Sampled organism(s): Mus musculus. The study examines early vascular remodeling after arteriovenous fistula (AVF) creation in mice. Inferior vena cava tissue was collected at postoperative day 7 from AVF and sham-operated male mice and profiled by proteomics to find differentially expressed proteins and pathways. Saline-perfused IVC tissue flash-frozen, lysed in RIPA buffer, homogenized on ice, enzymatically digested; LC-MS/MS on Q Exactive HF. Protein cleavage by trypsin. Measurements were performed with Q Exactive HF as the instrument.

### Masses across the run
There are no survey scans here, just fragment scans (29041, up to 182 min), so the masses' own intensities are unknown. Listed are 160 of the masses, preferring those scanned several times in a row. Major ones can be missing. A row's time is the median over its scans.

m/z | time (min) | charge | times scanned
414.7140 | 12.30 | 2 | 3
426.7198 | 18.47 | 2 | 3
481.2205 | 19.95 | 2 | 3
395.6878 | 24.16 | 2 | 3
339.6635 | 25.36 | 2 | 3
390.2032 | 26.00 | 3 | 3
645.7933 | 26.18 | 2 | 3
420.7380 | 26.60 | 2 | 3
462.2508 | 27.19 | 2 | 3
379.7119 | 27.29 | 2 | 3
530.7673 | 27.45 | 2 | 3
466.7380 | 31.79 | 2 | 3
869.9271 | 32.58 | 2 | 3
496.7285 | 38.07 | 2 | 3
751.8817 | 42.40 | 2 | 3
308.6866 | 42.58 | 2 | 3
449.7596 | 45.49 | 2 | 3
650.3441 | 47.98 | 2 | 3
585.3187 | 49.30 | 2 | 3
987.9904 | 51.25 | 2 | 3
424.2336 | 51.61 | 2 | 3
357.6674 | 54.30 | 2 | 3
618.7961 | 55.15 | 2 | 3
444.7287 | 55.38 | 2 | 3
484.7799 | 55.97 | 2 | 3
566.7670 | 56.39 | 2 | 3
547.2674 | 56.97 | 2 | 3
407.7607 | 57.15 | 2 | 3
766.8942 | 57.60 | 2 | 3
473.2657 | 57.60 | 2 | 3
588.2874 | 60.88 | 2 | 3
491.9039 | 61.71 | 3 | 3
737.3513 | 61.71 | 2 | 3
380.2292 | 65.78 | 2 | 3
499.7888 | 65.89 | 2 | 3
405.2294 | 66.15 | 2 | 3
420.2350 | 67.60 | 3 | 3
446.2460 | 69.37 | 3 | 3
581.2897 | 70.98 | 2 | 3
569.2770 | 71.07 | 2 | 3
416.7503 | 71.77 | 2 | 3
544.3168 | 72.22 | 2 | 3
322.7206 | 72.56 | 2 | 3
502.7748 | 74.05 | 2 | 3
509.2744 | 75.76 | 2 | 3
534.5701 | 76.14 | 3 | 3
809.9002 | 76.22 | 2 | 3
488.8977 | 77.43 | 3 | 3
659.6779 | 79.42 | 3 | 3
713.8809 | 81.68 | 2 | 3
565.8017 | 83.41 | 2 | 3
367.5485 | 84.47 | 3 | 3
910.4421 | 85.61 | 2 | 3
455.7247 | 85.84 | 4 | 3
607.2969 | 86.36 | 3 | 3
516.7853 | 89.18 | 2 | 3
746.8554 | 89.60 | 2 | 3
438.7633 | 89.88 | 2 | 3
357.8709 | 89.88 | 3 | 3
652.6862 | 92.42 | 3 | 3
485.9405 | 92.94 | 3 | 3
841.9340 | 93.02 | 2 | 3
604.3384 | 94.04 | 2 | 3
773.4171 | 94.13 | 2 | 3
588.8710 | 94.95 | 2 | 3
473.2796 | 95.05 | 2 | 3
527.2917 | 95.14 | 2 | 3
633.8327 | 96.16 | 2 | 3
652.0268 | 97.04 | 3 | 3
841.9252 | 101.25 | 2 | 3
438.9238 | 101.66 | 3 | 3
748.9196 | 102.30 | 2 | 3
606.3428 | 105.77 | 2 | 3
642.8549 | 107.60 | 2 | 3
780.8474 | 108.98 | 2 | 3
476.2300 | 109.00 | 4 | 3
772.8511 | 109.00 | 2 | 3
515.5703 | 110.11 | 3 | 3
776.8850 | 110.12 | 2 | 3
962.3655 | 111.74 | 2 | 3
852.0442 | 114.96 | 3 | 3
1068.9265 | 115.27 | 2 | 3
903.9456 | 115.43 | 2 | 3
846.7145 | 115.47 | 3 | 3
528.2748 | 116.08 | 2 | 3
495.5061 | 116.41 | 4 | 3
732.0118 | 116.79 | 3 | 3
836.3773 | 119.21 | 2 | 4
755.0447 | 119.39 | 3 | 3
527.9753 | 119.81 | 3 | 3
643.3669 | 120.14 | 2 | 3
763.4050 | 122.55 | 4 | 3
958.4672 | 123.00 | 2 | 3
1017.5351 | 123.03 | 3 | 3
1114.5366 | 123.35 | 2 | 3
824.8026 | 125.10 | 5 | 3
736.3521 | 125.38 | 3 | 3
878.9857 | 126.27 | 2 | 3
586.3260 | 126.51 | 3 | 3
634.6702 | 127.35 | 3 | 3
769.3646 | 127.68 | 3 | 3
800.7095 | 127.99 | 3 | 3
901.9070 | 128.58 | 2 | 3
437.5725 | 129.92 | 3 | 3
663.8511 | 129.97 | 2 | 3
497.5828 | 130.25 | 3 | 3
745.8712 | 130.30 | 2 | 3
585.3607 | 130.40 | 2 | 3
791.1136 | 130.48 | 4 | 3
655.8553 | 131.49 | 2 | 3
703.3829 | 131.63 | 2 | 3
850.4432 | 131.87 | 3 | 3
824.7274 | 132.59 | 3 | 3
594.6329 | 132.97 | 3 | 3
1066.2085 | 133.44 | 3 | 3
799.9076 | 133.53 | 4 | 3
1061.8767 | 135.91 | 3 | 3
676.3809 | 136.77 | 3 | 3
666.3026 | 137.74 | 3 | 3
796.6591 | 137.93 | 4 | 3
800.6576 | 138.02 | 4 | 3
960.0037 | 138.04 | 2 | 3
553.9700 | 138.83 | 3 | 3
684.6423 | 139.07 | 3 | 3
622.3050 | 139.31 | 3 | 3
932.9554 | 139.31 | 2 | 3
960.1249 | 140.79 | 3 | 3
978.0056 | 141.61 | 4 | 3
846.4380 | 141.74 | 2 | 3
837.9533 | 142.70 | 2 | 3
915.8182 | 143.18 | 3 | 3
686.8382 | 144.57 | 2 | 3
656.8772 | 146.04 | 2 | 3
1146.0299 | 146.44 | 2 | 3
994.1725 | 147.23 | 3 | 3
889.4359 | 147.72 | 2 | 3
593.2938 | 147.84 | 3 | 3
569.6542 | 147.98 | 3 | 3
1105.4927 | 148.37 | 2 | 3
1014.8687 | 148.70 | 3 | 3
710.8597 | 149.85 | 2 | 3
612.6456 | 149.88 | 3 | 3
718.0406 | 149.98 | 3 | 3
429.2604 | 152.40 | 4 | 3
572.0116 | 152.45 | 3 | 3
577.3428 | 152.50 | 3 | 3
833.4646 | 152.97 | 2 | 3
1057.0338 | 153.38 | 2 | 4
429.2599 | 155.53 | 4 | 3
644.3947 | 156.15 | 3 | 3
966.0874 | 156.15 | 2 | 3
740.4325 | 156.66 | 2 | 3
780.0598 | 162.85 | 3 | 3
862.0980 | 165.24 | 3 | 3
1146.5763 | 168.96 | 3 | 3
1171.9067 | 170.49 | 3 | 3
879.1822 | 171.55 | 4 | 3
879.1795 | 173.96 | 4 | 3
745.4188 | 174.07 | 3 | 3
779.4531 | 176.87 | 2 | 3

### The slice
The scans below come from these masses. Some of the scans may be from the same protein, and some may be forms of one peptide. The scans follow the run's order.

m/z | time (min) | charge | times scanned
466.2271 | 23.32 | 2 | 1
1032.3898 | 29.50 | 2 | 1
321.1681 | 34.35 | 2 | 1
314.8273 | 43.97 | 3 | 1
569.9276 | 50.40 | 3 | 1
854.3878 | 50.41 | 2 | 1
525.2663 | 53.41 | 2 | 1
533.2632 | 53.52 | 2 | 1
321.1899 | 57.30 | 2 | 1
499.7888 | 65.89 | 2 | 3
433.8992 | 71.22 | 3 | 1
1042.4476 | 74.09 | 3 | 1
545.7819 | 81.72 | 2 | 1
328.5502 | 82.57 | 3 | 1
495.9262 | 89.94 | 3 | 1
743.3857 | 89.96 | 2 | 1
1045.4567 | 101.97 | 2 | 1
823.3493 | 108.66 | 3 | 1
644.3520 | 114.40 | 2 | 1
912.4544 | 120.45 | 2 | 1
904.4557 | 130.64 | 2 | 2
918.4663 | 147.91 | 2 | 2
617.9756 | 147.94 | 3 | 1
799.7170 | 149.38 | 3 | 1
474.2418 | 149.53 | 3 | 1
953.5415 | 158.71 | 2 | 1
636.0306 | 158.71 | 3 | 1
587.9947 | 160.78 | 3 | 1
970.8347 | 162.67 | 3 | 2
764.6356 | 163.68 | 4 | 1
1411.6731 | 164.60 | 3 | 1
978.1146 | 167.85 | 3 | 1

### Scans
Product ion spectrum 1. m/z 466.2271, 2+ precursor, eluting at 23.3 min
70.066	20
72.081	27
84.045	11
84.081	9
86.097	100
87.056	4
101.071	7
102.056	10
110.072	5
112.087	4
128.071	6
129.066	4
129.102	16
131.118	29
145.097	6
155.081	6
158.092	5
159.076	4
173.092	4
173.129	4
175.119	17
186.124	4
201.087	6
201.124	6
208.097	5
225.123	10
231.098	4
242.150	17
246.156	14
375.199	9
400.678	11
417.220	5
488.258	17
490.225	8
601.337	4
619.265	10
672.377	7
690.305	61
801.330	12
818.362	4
Peak assignments: 175.12 = y(1), 246.16 = y(2), 375.20 = y(3), 490.23 = y(4), 619.27 = y(5), 690.31 = y(6), 818.36 = y(7), 242.15 = b(2), 158.09 = y(1)-NH3, 801.33 = y(7)-NH3, 400.68 = y(7)-H2O++, 225.12 = b(2)-NH3, 173.09 = int. AE-CO, 201.09 = int. AE, 84.05 = immonium E-H2O, 86.10 = immonium L/I, 101.07 = immonium Q, 102.06 = immonium E, 112.09 = immonium R-NH3
Putative peptide: LQAEDEAR 99%
Source protein: Synemin (Synm, Q70IV5)

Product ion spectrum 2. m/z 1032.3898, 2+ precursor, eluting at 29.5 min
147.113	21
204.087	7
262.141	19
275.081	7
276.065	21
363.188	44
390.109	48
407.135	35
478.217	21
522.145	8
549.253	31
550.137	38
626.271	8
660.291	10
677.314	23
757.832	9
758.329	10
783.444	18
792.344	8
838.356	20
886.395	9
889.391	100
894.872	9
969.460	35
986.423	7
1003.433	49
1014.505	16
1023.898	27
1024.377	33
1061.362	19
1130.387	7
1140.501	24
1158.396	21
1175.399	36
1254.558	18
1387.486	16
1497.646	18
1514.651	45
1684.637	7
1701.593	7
Peak assignments: 147.11 = y(1), 262.14 = y(2), 363.19 = y(3), 478.22 = y(4), 549.25 = y(5), 677.31 = y(6), 792.34 = y(7), 889.39 = y(8), 1003.43 = y(9), 1140.50 = y(10), 1514.65 = y(13), 757.83 = y(13)++, 894.87 = y(15)++, 276.07 = b(2), 390.11 = b(3), 550.14 = b(4), 1061.36 = b(8), 1175.40 = b(9), 1387.49 = b(11), 1701.59 = b(14), 660.29 = y(6)-NH3, 986.42 = y(9)-NH3, 1497.65 = y(13)-NH3, 522.15 = a(4), 1023.90 = prec-NH3++, 275.08 = int. NC[+57.0215], 626.27 = int. PYNHN, 758.33 = y(13)++ iso1
Putative peptide: C[+57.0215]DNC[+57.0215]PYNHNPDQADTDK 99%
Source protein: Thrombospondin-1 (Thbs1, P35441)

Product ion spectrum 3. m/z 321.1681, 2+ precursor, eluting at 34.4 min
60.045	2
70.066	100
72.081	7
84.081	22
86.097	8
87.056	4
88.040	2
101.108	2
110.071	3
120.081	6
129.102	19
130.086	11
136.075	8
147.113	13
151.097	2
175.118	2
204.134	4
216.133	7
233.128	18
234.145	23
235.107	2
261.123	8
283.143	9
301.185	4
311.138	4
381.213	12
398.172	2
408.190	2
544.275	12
Peak assignments: -
Putative peptide: no peptide assigned

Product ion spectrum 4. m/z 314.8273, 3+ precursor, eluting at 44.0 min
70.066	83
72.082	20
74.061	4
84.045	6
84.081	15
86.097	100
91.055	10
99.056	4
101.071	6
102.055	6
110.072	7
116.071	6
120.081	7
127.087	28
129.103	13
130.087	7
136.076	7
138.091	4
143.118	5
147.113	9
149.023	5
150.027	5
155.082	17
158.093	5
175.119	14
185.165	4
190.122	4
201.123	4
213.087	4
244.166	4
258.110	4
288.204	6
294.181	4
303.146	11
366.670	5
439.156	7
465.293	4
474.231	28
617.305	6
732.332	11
Peak assignments: 147.11 = y(1), 74.06 = y(1)++, 294.18 = y(2), 617.31 = y(5), 732.33 = y(6), 366.67 = y(6)++, 129.10 = y(1)-H2O, 130.09 = y(1)-NH3, 213.09 = int. PD, 439.16 = int. DGHE, 70.07 = immonium P, 84.05 = immonium E-H2O, 84.08 = immonium K-NH3, 86.10 = immonium L/I, 102.06 = immonium E, 110.07 = immonium H, 120.08 = immonium F
Putative peptide: LPDGHEFK 99%
Source protein: Galectin-1 (Lgals1, P16045)

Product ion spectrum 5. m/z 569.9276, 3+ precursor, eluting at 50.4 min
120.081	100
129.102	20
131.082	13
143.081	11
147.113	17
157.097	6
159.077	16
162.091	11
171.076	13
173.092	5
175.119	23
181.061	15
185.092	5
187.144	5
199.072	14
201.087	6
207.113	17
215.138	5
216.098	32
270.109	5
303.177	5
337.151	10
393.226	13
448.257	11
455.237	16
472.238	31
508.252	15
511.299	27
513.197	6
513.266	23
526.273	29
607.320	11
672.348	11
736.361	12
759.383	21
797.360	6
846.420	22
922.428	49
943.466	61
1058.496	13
Peak assignments: 147.11 = y(1), 448.26 = y(4), 672.35 = y(6), 759.38 = y(7), 846.42 = y(8), 943.47 = y(9), 472.24 = y(9)++, 1058.50 = y(10), 129.10 = y(1)-H2O, 207.11 = a(2), 131.08 = int. SA-CO, 157.10 = int. PS-CO, 159.08 = int. SA, 173.09 = int. AE-CO, 185.09 = int. PS, 201.09 = int. AE, 216.10 = int. SQ, 120.08 = immonium F
Putative peptide: FSQSAEDPSSSHMGIK 90%
Source protein: Seminal vesicle secretory protein 5 (Svs5, P30933)

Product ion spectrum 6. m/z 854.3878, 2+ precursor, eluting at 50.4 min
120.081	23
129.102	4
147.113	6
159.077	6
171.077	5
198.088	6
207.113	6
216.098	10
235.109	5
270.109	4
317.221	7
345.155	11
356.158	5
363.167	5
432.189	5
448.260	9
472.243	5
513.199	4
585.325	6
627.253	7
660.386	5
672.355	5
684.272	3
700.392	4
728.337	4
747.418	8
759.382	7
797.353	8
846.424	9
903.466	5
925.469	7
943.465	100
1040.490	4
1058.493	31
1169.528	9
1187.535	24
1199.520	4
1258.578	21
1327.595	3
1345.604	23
The same neutral mass as scan 5, at another charge and at about the same time. Shared peaks include that scan's y(1), y(4), y(6), y(7), y(8), y(9), y(9)++ and y(10).
Peak assignments: 147.11 = y(1), 317.22 = y(3), 448.26 = y(4), 585.33 = y(5), 672.36 = y(6), 759.38 = y(7), 846.42 = y(8), 943.47 = y(9), 472.24 = y(9)++, 1058.49 = y(10), 1187.54 = y(11), 1258.58 = y(12), 1345.60 = y(13), 235.11 = b(2), 363.17 = b(3), 129.10 = y(1)-H2O, 925.47 = y(9)-H2O, 1040.49 = y(10)-H2O, 1169.53 = y(11)-H2O, 1327.60 = y(13)-H2O, 728.34 = y(14)-H2O++, 345.16 = b(3)-H2O, 432.19 = b(4)-H2O, 207.11 = a(2), 159.08 = int. SA, 198.09 = int. SQ-H2O, 216.10 = int. SQ, 627.25 = int. PSSSHM, 120.08 = immonium F
Putative peptide: FSQSAEDPSSSHMGIK 99%
Source protein: Seminal vesicle secretory protein 5 (Svs5, P30933)

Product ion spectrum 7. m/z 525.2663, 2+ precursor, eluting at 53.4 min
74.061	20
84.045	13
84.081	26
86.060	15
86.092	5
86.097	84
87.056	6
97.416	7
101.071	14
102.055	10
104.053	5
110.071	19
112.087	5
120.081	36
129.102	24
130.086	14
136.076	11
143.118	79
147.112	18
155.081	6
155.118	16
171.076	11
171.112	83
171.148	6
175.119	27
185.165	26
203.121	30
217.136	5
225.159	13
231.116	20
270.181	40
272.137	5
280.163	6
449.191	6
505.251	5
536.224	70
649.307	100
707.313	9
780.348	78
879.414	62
Peak assignments: 175.12 = y(1), 449.19 = y(3), 536.22 = y(4), 649.31 = y(5), 780.35 = y(6), 879.41 = y(7), 171.11 = b(2), 270.18 = b(3), 272.14 = y(2)-NH3, 143.12 = a(2), 203.12 = int. VM-CO, 231.12 = int. VM, 86.10 = immonium L/I, 87.06 = immonium N, 104.05 = immonium M, 112.09 = immonium R-NH3
Putative peptide: AVVMISC[+57.0215]NR 99%
Source protein: Cation-dependent mannose-6-phosphate receptor (M6pr, P24668)

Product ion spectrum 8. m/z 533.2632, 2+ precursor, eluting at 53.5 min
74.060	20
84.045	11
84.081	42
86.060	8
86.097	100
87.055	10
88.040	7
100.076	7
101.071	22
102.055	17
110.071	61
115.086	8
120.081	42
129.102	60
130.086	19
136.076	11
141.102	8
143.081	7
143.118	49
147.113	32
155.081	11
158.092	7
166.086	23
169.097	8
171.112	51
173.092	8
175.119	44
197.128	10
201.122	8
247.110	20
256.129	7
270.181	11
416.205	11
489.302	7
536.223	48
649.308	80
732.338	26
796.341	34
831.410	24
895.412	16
Compared with scan 7, this peptide measures about 15.99 Da heavier. The peaks in common include scan 7's b(2), b(3), y(1), y(4) and y(5). Shifted by that mass: that scan's y(6) to 796.34, y(7) to 895.41.
Peak assignments: 175.12 = y(1), 536.22 = y(4), 649.31 = y(5), 796.34 = y(6), 895.41 = y(7), 171.11 = b(2), 270.18 = b(3), 158.09 = y(1)-NH3, 831.41 = y(7)-CH4SO, 143.12 = a(2), 201.12 = int. IS, 247.11 = int. VM[+15.9949], 86.10 = immonium L/I, 87.06 = immonium N
Putative peptide: AVVM[+15.9949]ISC[+57.0215]NR 99%
Source protein: Cation-dependent mannose-6-phosphate receptor (M6pr, P24668)

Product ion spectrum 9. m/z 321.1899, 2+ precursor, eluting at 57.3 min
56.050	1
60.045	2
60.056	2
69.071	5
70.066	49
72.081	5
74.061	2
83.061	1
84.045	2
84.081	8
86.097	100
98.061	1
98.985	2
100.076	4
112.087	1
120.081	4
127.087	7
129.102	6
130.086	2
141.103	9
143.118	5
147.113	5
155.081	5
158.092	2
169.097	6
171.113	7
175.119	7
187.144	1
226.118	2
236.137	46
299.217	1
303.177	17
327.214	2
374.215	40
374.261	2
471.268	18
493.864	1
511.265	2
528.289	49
Peak assignments: 175.12 = y(1), 303.18 = y(3), 374.22 = y(4), 471.27 = y(5), 236.14 = y(5)++, 171.11 = b(2), 158.09 = y(1)-NH3, 143.12 = a(2), 141.10 = int. AP-CO, 169.10 = int. AP, 70.07 = immonium P, 72.08 = immonium V, 112.09 = immonium R-NH3
Putative peptide: VAPAAGR 90%
Source protein: SH3 and PX domain-containing protein 2B (Sh3pxd2b, A2AAY5)

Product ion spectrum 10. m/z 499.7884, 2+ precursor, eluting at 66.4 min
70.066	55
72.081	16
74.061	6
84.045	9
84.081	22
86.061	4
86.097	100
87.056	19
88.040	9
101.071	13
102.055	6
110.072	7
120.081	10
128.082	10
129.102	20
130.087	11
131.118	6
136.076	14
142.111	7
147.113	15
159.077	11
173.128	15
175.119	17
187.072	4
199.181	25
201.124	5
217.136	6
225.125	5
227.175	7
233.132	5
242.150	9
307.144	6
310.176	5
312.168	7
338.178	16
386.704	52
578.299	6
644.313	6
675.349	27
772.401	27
Peak assignments: 147.11 = y(1), 307.14 = y(2), 578.30 = y(5), 675.35 = y(6), 338.18 = y(6)++, 772.40 = y(7), 386.70 = y(7)++, 227.18 = b(2), 129.10 = y(1)-H2O, 130.09 = y(1)-NH3, 199.18 = a(2), 159.08 = int. AS, 173.13 = int. SL-CO, 201.12 = int. SL, 70.07 = immonium P, 84.08 = immonium K-NH3, 86.10 = immonium L/I
Putative peptide: ILPPASLC[+57.0215]K 99%
Source protein: Pituitary tumor-transforming gene 1 protein-interacting protein (Pttg1ip, Q8R143)

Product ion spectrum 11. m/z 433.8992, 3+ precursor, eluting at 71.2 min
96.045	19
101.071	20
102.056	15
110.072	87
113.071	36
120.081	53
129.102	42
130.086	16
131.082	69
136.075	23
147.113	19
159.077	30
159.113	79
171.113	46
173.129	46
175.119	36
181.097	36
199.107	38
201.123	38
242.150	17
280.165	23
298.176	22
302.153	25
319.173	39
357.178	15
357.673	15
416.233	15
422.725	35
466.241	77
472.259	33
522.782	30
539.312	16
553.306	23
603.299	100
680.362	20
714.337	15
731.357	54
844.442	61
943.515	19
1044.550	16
Peak assignments: 175.12 = y(1), 319.17 = y(3), 466.24 = y(4), 603.30 = y(5), 302.15 = y(5)++, 731.36 = y(6), 844.44 = y(7), 422.73 = y(7)++, 943.52 = y(8), 472.26 = y(8)++, 1044.55 = y(9), 522.78 = y(9)++, 159.08 = b(2), 357.18 = b(4), 714.34 = y(6)-NH3, 357.67 = y(6)-NH3++, 680.36 = b(7)-NH3, 131.08 = a(2), 171.11 = int. TP-CO, 173.13 = int. TV-CO, 181.10 = int. TP-H2O, 199.11 = int. TP, 201.12 = int. TV, 242.15 = int. LQ, 280.17 = int. PTV-H2O, 298.18 = int. PTV, 101.07 = immonium Q, 110.07 = immonium H, 120.08 = immonium F
Putative peptide: GTPTVLQHFSGR 99%
Source protein: Megakaryocyte and platelet inhibitory receptor G6b (Mpig6b, D7PDD4)

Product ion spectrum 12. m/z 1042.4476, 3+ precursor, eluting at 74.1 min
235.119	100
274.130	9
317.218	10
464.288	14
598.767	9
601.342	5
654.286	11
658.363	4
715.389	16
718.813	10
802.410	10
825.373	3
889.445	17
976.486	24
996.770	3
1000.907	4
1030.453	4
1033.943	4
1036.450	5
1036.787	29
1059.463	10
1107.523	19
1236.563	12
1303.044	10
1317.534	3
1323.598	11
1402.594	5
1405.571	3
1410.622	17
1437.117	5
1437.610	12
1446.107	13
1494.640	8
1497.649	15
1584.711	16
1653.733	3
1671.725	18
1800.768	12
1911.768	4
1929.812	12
Peak assignments: 317.22 = y(3), 464.29 = y(4), 601.34 = y(5), 658.36 = y(6), 715.39 = y(7), 802.41 = y(8), 889.45 = y(9), 976.49 = y(10), 1107.52 = y(11), 1236.56 = y(12), 1323.60 = y(13), 1410.62 = y(14), 1497.65 = y(15), 1584.71 = y(16), 1671.73 = y(17), 1800.77 = y(18), 1929.81 = y(19), 1033.94 = y(20)++, 1402.59 = y(27)++, 1446.11 = y(28)++, 1494.64 = y(29)++, 235.12 = b(2), 825.37 = b(8), 1059.46 = b(10), 598.77 = b(11)++, 1653.73 = y(17)-H2O, 1911.77 = y(19)-H2O, 1437.12 = y(28)-H2O++, 1437.61 = y(28)-NH3++, 654.29 = b(12)-H2O++, 718.81 = b(13)-H2O++, 1000.91 = b(19)-H2O++, 1036.45 = prec-H2O+++, 1036.79 = prec-NH3+++
Putative peptide: HPSSISSESFHEESSSSSEMSSSGGHFGLK 99%
Source protein: Seminal vesicle secretory protein 5 (Svs5, P30933)

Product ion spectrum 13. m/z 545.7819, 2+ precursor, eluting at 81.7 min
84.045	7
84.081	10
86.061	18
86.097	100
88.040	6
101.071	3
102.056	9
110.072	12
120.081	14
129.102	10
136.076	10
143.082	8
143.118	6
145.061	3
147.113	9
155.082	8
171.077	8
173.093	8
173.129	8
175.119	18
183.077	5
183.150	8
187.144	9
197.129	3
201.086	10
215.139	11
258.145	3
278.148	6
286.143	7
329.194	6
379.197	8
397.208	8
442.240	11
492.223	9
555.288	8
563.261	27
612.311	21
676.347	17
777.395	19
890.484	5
Peak assignments: 175.12 = y(1), 492.22 = y(4), 563.26 = y(5), 676.35 = y(6), 777.40 = y(7), 890.48 = y(8), 201.09 = b(2), 183.08 = b(2)-H2O, 397.21 = b(4)-H2O, 102.06 = a(1), 173.09 = a(2), 187.14 = int. LT-CO, 197.13 = int. LT-H2O, 215.14 = int. LT, 84.05 = immonium E-H2O, 86.10 = immonium L/I, 88.04 = immonium D
Putative peptide: EALTLAMADR 99%
Source protein: Synemin (Synm, Q70IV5)

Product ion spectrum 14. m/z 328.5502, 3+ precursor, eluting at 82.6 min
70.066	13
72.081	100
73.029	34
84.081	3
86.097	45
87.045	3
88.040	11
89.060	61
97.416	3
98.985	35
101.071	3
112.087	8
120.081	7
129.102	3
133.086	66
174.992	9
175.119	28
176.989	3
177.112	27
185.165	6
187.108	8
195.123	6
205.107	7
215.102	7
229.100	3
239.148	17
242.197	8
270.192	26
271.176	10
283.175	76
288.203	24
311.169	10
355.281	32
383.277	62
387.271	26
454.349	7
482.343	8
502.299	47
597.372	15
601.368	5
Peak assignments: 175.12 = y(1), 288.20 = y(2), 387.27 = y(3), 502.30 = y(4), 601.37 = y(5), 270.19 = b(2), 383.28 = b(3), 482.34 = b(4), 597.37 = b(5), 271.18 = y(2)-NH3, 242.20 = a(2), 355.28 = a(3), 454.35 = a(4), 187.11 = int. VD-CO, 215.10 = int. VD, 72.08 = immonium V, 86.10 = immonium L/I, 88.04 = immonium D, 112.09 = immonium R-NH3
Putative peptide: RLIVDVIR 99%
Source protein: Ras GTPase-activating-like protein IQGAP1 (Iqgap1, Q9JKF1)

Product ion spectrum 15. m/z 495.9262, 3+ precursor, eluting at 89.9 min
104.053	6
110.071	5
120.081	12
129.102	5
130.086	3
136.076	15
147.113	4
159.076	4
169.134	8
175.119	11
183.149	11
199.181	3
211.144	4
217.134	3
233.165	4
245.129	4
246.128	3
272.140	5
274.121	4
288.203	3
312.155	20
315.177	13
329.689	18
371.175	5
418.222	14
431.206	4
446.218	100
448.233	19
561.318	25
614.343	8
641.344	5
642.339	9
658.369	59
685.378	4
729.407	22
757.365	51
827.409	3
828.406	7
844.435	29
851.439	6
Peak assignments: 175.12 = y(1), 288.20 = y(2), 448.23 = y(3), 561.32 = y(4), 658.37 = y(5), 329.69 = y(5)++, 729.41 = y(6), 844.44 = y(7), 315.18 = b(3), 446.22 = b(4), 272.14 = b(5)++, 642.34 = b(6), 757.37 = b(7), 828.41 = b(8), 431.21 = y(3)-NH3, 641.34 = y(5)-NH3, 827.41 = y(7)-NH3, 418.22 = a(4), 614.34 = a(6), 159.08 = int. SA, 183.15 = int. PL-CO, 211.14 = int. PL, 246.13 = int. LC[+57.0215]-CO, 274.12 = int. LC[+57.0215], 312.16 = int. PVD, 371.18 = int. PLC[+57.0215], 104.05 = immonium M
Putative peptide: RSAMPVDAPLC[+57.0215]LR 99%
Source protein: Fibromodulin (Fmod, P50608)

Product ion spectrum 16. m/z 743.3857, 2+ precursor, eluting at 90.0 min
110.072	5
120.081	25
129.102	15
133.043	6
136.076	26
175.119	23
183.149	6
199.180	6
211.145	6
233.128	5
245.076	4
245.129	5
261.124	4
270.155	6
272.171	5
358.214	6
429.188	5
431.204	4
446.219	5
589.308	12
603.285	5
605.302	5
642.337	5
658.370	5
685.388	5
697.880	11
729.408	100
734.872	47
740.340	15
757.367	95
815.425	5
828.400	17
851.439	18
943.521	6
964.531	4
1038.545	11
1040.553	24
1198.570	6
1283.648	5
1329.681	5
Same neutral mass as scan 15, in a different charge state and at about the same time. Recurring here: scan 15's b(4), b(6), b(7), b(8), y(1), y(5) and y(6).
Peak assignments: 175.12 = y(1), 658.37 = y(5), 729.41 = y(6), 1040.55 = y(9), 1329.68 = y(12), 446.22 = b(4), 642.34 = b(6), 757.37 = b(7), 828.40 = b(8), 1038.55 = b(10), 1198.57 = b(11), 431.20 = y(3)-NH3, 429.19 = b(4)-NH3, 740.34 = b(7)-NH3, 734.87 = prec-NH3++, 183.15 = int. PL-CO, 211.15 = int. PL, 133.04 = immonium C(cam)
Putative peptide: RSAMPVDAPLC[+57.0215]LR 99%
Source protein: Fibromodulin (Fmod, P50608)

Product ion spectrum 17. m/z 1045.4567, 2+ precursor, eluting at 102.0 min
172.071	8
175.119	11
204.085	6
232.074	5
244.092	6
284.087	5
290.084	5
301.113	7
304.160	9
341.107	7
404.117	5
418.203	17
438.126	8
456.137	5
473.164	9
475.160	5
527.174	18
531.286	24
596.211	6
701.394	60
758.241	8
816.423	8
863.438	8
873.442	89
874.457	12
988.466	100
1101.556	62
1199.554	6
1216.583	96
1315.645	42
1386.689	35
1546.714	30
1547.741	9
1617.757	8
Peak assignments: 175.12 = y(1), 304.16 = y(2), 418.20 = y(3), 531.29 = y(4), 701.39 = y(6), 816.42 = y(7), 873.44 = y(8), 988.47 = y(9), 1101.56 = y(10), 1216.58 = y(11), 1315.65 = y(12), 1386.69 = y(13), 1546.71 = y(14), 1617.76 = y(15), 172.07 = b(2), 301.11 = b(3), 473.16 = b(5), 1199.55 = y(11)-NH3, 284.09 = b(3)-NH3, 341.11 = b(4)-NH3, 456.14 = b(5)-NH3, 527.17 = b(6)-NH3, 758.24 = b(8)-NH3, 232.07 = int. AC[+57.0215], 244.09 = int. NE
Putative peptide: NGEGDAC[+57.0215]AVDIDGDGILNER 99%
Source protein: Thrombospondin-1 (Thbs1, P35441)

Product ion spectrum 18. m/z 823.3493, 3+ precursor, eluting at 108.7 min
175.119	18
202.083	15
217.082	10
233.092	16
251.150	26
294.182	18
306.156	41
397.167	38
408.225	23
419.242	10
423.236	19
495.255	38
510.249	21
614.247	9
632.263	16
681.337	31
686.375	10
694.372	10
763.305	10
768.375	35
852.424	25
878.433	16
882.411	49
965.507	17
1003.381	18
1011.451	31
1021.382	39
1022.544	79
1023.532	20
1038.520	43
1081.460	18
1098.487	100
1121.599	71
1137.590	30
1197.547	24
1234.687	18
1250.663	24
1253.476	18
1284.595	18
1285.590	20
Peak assignments: 294.18 = y(2), 408.23 = y(3), 495.26 = y(4), 681.34 = y(5), 768.38 = y(6), 882.41 = y(7), 1011.45 = y(8), 1098.49 = y(9), 1197.55 = y(10), 1284.60 = y(11), 632.26 = b(9), 763.31 = b(10), 1021.38 = b(12), 1081.46 = y(9)-NH3, 614.25 = b(9)-H2O, 1003.38 = b(12)-H2O, 1253.48 = b(14)-H2O, 202.08 = int. NS, 217.08 = int. SE, 1285.59 = y(11) iso1
Putative peptide: AGGSGSGSAMEEYSVSENSWSNFK 99%
Source protein: Seminal vesicle secretory protein 5 (Svs5, P30933)

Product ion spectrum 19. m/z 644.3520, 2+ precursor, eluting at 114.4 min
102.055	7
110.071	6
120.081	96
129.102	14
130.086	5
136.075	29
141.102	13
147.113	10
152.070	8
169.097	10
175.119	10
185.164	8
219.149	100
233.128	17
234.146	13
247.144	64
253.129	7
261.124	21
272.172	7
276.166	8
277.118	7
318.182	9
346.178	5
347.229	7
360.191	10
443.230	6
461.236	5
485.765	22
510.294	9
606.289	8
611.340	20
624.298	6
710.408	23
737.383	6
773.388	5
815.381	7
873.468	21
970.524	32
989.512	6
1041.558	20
Peak assignments: 147.11 = y(1), 234.15 = y(2), 347.23 = y(3), 510.29 = y(4), 611.34 = y(5), 710.41 = y(6), 873.47 = y(7), 970.52 = y(8), 485.77 = y(8)++, 1041.56 = y(9), 247.14 = b(2), 318.18 = b(3), 129.10 = y(1)-H2O, 130.09 = y(1)-NH3, 219.15 = a(2), 141.10 = int. AP-CO, 169.10 = int. AP, 233.13 = int. PY-CO, 261.12 = int. PY, 360.19 = int. PYV, 461.24 = int. PYVT, 624.30 = int. PYVTY, 737.38 = int. PYVTYL, 120.08 = immonium F, 136.08 = immonium Y
Putative peptide: FVAPYVTYLSK 99%
Source protein: Fibronectin type III domain-containing protein 1 (Fndc1, A0A6I8MWX0)

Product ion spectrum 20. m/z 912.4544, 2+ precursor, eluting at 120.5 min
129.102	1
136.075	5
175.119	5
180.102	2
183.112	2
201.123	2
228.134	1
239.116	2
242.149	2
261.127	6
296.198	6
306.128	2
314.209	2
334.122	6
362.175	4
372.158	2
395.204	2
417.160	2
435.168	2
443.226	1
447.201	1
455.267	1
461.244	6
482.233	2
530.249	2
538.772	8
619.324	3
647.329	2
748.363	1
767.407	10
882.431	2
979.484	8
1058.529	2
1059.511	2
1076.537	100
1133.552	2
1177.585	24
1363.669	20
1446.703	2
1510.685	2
Peak assignments: 175.12 = y(1), 395.20 = y(3), 482.23 = y(4), 767.41 = y(7), 882.43 = y(8), 979.48 = y(9), 1076.54 = y(10), 538.77 = y(10)++, 1177.59 = y(11), 1363.67 = y(12), 1510.69 = y(13), 201.12 = b(2), 314.21 = b(3), 461.24 = b(4), 647.33 = b(5), 748.36 = b(6), 1058.53 = y(10)-H2O, 1059.51 = y(10)-NH3, 1446.70 = y(13)-CH4SO, 183.11 = b(2)-H2O, 296.20 = b(3)-H2O, 619.32 = a(5), 261.13 = int. IM[+15.9949], 306.13 = int. M[+15.9949]W-CO, 334.12 = int. M[+15.9949]W, 362.18 = int. TIM[+15.9949], 417.16 = int. M[+15.9949]WT-H2O, 435.17 = int. M[+15.9949]WT, 136.08 = immonium Y
Putative peptide: VTIM[+15.9949]WTPPDSVVSGYR 99%
Source protein: Fibronectin (Fn1, P11276)

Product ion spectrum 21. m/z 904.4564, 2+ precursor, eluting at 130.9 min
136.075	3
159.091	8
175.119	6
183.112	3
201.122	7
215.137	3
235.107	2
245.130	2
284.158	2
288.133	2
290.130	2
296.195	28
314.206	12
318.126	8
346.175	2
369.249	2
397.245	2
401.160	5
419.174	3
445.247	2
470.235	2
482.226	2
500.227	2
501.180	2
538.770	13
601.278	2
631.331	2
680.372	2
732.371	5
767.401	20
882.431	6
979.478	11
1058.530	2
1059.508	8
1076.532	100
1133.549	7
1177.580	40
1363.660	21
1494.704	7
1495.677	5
Against scan 20, this peptide measures about 16.00 Da lighter. Recurring here: that scan's y(1), y(7), y(8), y(9), y(10), y(10)++, y(11) and y(12). Shifted by that mass: scan 20's b(4) to 445.25, b(5) to 631.33, b(6) to 732.37, y(13) to 1494.70.
Peak assignments: 175.12 = y(1), 680.37 = y(6), 767.40 = y(7), 882.43 = y(8), 979.48 = y(9), 1076.53 = y(10), 538.77 = y(10)++, 1177.58 = y(11), 1363.66 = y(12), 1494.70 = y(13), 201.12 = b(2), 314.21 = b(3), 445.25 = b(4), 631.33 = b(5), 732.37 = b(6), 1058.53 = y(10)-H2O, 1059.51 = y(10)-NH3, 183.11 = b(2)-H2O, 296.20 = b(3)-H2O, 215.14 = int. TI, 245.13 = int. IM, 288.13 = int. WT, 290.13 = int. MW-CO, 318.13 = int. MW, 346.18 = int. TIM, 401.16 = int. MWT-H2O, 419.17 = int. MWT, 136.08 = immonium Y, 159.09 = immonium W
Putative peptide: VTIMWTPPDSVVSGYR 99%
Source protein: Fibronectin (Fn1, P11276)

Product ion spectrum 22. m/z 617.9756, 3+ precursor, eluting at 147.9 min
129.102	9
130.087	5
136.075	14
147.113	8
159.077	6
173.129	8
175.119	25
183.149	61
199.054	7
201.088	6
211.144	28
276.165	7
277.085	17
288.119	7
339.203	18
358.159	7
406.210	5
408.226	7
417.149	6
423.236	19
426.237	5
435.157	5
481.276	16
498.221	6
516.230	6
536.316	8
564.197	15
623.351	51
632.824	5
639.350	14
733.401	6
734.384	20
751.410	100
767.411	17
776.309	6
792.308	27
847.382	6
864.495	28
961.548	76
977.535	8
Peak assignments: 175.12 = y(1), 276.17 = y(2), 423.24 = y(3), 536.32 = y(4), 623.35 = y(5), 751.41 = y(6), 864.50 = y(7), 961.55 = y(8), 481.28 = y(8)++, 277.09 = b(2), 435.16 = b(4), 564.20 = b(5), 792.31 = b(7), 406.21 = y(3)-NH3, 733.40 = y(6)-H2O, 734.38 = y(6)-NH3, 417.15 = b(4)-H2O, 159.08 = int. SA, 183.15 = int. PI-CO, 201.09 = int. AE, 211.14 = int. PI, 288.12 = int. ESA, 339.20 = int. PIQ, 358.16 = int. ELD, 426.24 = int. PIQS
Putative peptide: M[+15.9949]ESAELDVPIQSIFTR 99%
Source protein: Thrombospondin-1 (Thbs1, P35441)

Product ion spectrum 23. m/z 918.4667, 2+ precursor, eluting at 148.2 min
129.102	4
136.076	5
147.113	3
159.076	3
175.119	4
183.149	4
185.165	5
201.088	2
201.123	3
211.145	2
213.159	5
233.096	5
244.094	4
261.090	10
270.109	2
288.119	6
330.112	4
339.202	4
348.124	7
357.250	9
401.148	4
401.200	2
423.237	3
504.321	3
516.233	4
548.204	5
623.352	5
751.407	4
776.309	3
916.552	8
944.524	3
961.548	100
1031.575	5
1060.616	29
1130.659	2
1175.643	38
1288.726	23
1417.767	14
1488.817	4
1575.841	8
Compared with scan 22, this peptide measures about 15.99 Da lighter. Recurring here: that scan's y(1), y(3), y(5), y(6) and y(8). Moved by the same mass: that scan's b(5) to 548.20, b(7) to 776.31.
Peak assignments: 175.12 = y(1), 423.24 = y(3), 623.35 = y(5), 751.41 = y(6), 961.55 = y(8), 1060.62 = y(9), 1175.64 = y(10), 1288.73 = y(11), 1417.77 = y(12), 1488.82 = y(13), 1575.84 = y(14), 261.09 = b(2), 348.12 = b(3), 548.20 = b(5), 776.31 = b(7), 944.52 = y(8)-NH3, 330.11 = b(3)-H2O, 401.15 = b(4)-H2O, 233.10 = a(2), 159.08 = int. SA, 183.15 = int. PI-CO, 201.09 = int. AE, 201.12 = int. SI, 211.15 = int. PI, 270.11 = int. ESA-H2O, 288.12 = int. ESA, 339.20 = int. PIQ
Putative peptide: MESAELDVPIQSIFTR 99%
Source protein: Thrombospondin-1 (Thbs1, P35441)

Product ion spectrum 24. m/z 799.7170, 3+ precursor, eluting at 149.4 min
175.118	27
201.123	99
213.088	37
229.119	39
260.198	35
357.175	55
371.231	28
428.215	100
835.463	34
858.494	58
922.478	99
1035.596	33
Peak assignments: 260.20 = y(2), 835.46 = y(7), 229.12 = b(2), 357.18 = b(3), 428.22 = b(4), 371.23 = y(3)-H2O, 858.49 = y(8)-CH4SO, 201.12 = a(2)
Putative peptide: DLQAIC[+57.0215]GLSC[+57.0215]DELSSM[+15.9949]VLELK 90%
Source protein: Thrombospondin-1 (Thbs1, P35441)

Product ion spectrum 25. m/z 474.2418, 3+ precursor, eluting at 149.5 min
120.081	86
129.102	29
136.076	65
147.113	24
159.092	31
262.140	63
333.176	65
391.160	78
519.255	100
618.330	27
Peak assignments: 147.11 = y(1), 262.14 = y(2), 333.18 = y(3), 519.26 = y(4), 618.33 = y(5), 391.16 = b(3), 129.10 = y(1)-H2O, 120.08 = immonium F, 159.09 = immonium W
Putative peptide: FQDLLDAVWADK 99%
Source protein: Thrombospondin-1 (Thbs1, P35441)

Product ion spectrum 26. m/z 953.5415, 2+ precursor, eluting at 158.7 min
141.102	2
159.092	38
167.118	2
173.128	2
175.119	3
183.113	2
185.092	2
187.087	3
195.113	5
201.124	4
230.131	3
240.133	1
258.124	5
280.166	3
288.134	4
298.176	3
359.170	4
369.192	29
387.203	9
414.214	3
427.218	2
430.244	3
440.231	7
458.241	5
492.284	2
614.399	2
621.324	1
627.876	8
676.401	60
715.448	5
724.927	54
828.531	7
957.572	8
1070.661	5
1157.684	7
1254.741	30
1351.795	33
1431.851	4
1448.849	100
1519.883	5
Peak assignments: 175.12 = y(1), 614.40 = y(5), 715.45 = y(6), 828.53 = y(7), 957.57 = y(8), 1070.66 = y(9), 1157.68 = y(10), 1254.74 = y(11), 627.88 = y(11)++, 1351.80 = y(12), 676.40 = y(12)++, 1448.85 = y(13), 724.93 = y(13)++, 1519.88 = y(14), 201.12 = b(2), 387.20 = b(3), 458.24 = b(4), 183.11 = b(2)-H2O, 369.19 = b(3)-H2O, 440.23 = b(4)-H2O, 173.13 = a(2), 430.24 = a(4), 167.12 = int. PP-CO, 185.09 = int. PS, 195.11 = int. PP, 230.13 = int. WA-CO, 258.12 = int. WA, 280.17 = int. PSI-H2O, 288.13 = int. TW, 298.18 = int. PSI, 359.17 = int. TWA, 427.22 = int. PSIE, 492.28 = int. PPPSI, 621.32 = int. PPPSIE, 159.09 = immonium W
Putative peptide: VTWAPPPSIELTNLLVR 99%
Source protein: Fibronectin (Fn1, P11276)

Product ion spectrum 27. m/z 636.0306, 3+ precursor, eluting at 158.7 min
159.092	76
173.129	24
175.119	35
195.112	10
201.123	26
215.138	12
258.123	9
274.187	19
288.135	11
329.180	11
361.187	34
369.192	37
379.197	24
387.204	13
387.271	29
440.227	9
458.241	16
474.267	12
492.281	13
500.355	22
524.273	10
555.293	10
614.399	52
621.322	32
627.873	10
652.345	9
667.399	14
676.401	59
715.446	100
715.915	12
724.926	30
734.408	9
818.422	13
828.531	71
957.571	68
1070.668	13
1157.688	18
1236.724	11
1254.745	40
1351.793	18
The same neutral mass as scan 26, in a different charge state and at about the same time. Recurring here: that scan's y(7), y(8), y(10), y(11), y(11)++, y(12), y(12)++ and y(13)++.
Peak assignments: 175.12 = y(1), 274.19 = y(2), 387.27 = y(3), 500.36 = y(4), 614.40 = y(5), 715.45 = y(6), 828.53 = y(7), 957.57 = y(8), 1157.69 = y(10), 1254.75 = y(11), 627.87 = y(11)++, 1351.79 = y(12), 676.40 = y(12)++, 724.93 = y(13)++, 201.12 = b(2), 387.20 = b(3), 458.24 = b(4), 555.29 = b(5), 652.35 = b(6), 1236.72 = y(11)-H2O, 667.40 = y(12)-H2O++, 369.19 = b(3)-H2O, 440.23 = b(4)-H2O, 818.42 = b(8)-H2O, 173.13 = a(2), 195.11 = int. PP, 215.14 = int. LT, 258.12 = int. WA, 288.14 = int. TW, 329.18 = int. LTN, 379.20 = int. PPPS, 492.28 = int. PPPSI, 524.27 = int. PPSIE, 621.32 = int. PPPSIE, 159.09 = immonium W
Putative peptide: VTWAPPPSIELTNLLVR 99%
Source protein: Fibronectin (Fn1, P11276)

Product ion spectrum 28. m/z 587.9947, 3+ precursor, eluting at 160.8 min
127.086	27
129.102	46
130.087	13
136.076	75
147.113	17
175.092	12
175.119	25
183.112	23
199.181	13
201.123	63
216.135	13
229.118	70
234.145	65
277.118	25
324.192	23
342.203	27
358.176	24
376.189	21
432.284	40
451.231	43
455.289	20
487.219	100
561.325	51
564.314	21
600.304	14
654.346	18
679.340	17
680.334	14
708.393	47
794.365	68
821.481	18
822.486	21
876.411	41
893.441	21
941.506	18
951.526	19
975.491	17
Peak assignments: 147.11 = y(1), 234.15 = y(2), 432.28 = y(4), 561.33 = y(5), 708.39 = y(6), 821.48 = y(7), 654.35 = y(11)++, 229.12 = b(2), 342.20 = b(3), 455.29 = b(4), 941.51 = b(8), 129.10 = y(1)-H2O, 130.09 = y(1)-NH3, 216.14 = y(2)-H2O, 324.19 = b(3)-H2O, 201.12 = a(2), 277.12 = int. FE, 358.18 = int. PPY, 376.19 = int. FEV, 487.22 = int. PPYE, 600.30 = int. PPYEL, 136.08 = immonium Y
Putative peptide: EVLIPPYELFEVVSK 99%
Source protein: Ecto-ADP-ribosyltransferase 4 (Art4, Q9CRA0)

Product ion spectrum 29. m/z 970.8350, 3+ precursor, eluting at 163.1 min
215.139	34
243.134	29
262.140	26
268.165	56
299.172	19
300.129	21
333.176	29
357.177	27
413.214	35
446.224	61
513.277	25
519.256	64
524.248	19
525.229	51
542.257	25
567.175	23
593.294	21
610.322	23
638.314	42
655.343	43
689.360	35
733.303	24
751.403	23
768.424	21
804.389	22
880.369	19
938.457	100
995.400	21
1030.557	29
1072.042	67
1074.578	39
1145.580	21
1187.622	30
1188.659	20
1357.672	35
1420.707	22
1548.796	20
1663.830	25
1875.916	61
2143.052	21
Against scan 25, this peptide measures about 1489.78 Da heavier. Recurring here: that scan's y(2), y(3) and y(4).
Peak assignments: 262.14 = y(2), 333.18 = y(3), 519.26 = y(4), 689.36 = y(6), 804.39 = y(7), 1030.56 = y(9), 1145.58 = y(10), 1420.71 = y(12), 1548.80 = y(13), 1663.83 = y(14), 1875.92 = y(16), 938.46 = y(16)++, 2143.05 = y(19), 1072.04 = y(19)++, 243.13 = b(2), 357.18 = b(3), 542.26 = b(5), 655.34 = b(6), 768.42 = b(7), 524.25 = b(5)-H2O, 525.23 = b(5)-NH3, 638.31 = b(6)-NH3, 751.40 = b(7)-NH3, 1187.62 = b(22)-H2O++, 215.14 = a(2), 268.17 = int. PAV, 299.17 = int. ANL, 300.13 = int. NAN, 413.21 = int. NANL
Putative peptide: IENANLIPAVPDDKFQDLLDAVWADK 99%
Source protein: Thrombospondin-1 (Thbs1, P35441)

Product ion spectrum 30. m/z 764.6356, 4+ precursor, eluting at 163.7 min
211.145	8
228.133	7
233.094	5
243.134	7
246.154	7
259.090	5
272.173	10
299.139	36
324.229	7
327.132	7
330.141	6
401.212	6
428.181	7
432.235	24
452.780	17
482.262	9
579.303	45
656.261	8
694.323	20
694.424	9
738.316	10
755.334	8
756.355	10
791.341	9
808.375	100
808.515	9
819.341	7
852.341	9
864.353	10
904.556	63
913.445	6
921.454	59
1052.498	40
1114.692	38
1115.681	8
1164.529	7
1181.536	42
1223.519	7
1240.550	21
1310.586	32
Peak assignments: 482.26 = y(4), 694.42 = y(6), 904.56 = y(8), 452.78 = y(8)++, 1114.69 = y(10)
Putative peptide: GFADQFLYEYSSNYGQAPLPLLVAYTK 60%; else something unlisted 40%
Source protein: Vitamin D-binding protein (Gc, P21614), if the peptide is right

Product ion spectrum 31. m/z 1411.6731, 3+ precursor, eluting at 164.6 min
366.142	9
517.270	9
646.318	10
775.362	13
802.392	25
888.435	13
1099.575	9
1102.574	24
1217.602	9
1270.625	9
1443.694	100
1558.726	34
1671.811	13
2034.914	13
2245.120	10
Peak assignments: 517.27 = y(4), 646.32 = y(5), 775.36 = y(6), 888.44 = y(7), 1102.57 = y(9), 1217.60 = y(10), 1443.69 = y(12), 1558.73 = y(13), 1671.81 = y(14), 2245.12 = y(19)
Putative peptide: EVSEFQEEGMNAINLPLSPISFELDPEDTLLEENEVR 90%
Source protein: Alpha-parvin (Parva, Q9EPC1)

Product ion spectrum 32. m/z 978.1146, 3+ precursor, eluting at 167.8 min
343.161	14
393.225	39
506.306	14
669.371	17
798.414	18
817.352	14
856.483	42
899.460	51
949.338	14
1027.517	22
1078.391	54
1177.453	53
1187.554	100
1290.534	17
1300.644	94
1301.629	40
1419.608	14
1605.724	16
Peak assignments: 393.23 = y(3), 506.31 = y(4), 669.37 = y(5), 798.41 = y(6), 899.46 = y(7), 1027.52 = y(8), 1187.55 = y(9), 1300.64 = y(10), 949.34 = b(7), 1078.39 = b(8), 1177.45 = b(9), 1290.53 = b(10), 1419.61 = b(11), 343.16 = int. ENV
Putative peptide: DLC[+57.0215]RDEC[+57.0215]EVLENVLC[+57.0215]QTEYIFAR 99%
Source protein: Inactive tyrosine-protein kinase transmembrane receptor ROR1 (Ror1, Q9Z139)

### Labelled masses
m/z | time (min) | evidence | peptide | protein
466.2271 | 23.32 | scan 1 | LQAEDEAR | Synm
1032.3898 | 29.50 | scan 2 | C[+57.0215]DNC[+57.0215]PYNHNPDQADTDK | Thbs1
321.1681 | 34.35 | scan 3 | unknown | -
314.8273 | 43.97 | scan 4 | LPDGHEFK | Lgals1
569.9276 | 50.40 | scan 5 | FSQSAEDPSSSHMGIK | Svs5
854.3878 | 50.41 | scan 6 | FSQSAEDPSSSHMGIK | Svs5
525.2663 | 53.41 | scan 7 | AVVMISC[+57.0215]NR | M6pr
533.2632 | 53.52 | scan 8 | AVVM[+15.9949]ISC[+57.0215]NR | M6pr
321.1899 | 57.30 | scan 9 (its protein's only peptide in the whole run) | VAPAAGR | Sh3pxd2b (rests on one peptide)
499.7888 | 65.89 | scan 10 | ILPPASLC[+57.0215]K | Pttg1ip
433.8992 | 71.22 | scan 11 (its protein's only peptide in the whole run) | GTPTVLQHFSGR | Mpig6b (rests on one peptide)
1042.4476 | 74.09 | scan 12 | HPSSISSESFHEESSSSSEMSSSGGHFGLK | Svs5
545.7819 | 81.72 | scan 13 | EALTLAMADR | Synm
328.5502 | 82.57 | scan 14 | RLIVDVIR | Iqgap1
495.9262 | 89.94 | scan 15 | RSAMPVDAPLC[+57.0215]LR | Fmod
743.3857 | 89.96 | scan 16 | RSAMPVDAPLC[+57.0215]LR | Fmod
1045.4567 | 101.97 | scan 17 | NGEGDAC[+57.0215]AVDIDGDGILNER | Thbs1
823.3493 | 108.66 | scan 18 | AGGSGSGSAMEEYSVSENSWSNFK | Svs5
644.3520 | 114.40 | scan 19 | FVAPYVTYLSK | Fndc1
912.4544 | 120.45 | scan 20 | VTIM[+15.9949]WTPPDSVVSGYR | Fn1
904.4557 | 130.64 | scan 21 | VTIMWTPPDSVVSGYR | Fn1
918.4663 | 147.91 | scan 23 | MESAELDVPIQSIFTR | Thbs1
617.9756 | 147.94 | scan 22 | M[+15.9949]ESAELDVPIQSIFTR | Thbs1
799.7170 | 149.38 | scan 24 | DLQAIC[+57.0215]GLSC[+57.0215]DELSSM[+15.9949]VLELK | Thbs1
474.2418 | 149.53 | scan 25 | FQDLLDAVWADK | Thbs1
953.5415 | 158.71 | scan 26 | VTWAPPPSIELTNLLVR | Fn1
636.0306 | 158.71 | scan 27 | VTWAPPPSIELTNLLVR | Fn1
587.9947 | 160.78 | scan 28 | EVLIPPYELFEVVSK | Art4
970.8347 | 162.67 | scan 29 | IENANLIPAVPDDKFQDLLDAVWADK | Thbs1
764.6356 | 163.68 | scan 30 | GFADQFLYEYSSNYGQAPLPLLVAYTK (uncertain) | Gc, if the peptide is right
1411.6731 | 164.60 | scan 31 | EVSEFQEEGMNAINLPLSPISFELDPEDTLLEENEVR | Parva
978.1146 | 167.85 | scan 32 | DLC[+57.0215]RDEC[+57.0215]EVLENVLC[+57.0215]QTEYIFAR | Ror1

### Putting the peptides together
- Scans 1 and 13: 2 peptides of Synemin (Synm, Q70IV5). These scans cover residues 221-228 and 281-290 of its 1561 residues.
- Scans 2, 17, 22, 23, 24, 25 and 29: 6 peptides of Thrombospondin-1 (Thbs1, P35441). These scans cover residues 61-86, 174-189, 265-285 and 774-810 of its 1170 residues.
- Scans 5, 6, 12 and 18: 3 peptides of Seminal vesicle secretory protein 5 (Svs5, P30933). These scans cover residues 26-41, 44-67 and 70-99 of its 122 residues.
- Scans 20, 21, 26 and 27: 2 peptides of Fibronectin (Fn1, P11276). These scans cover residues 922-937 and 1375-1391 of its 2477 residues.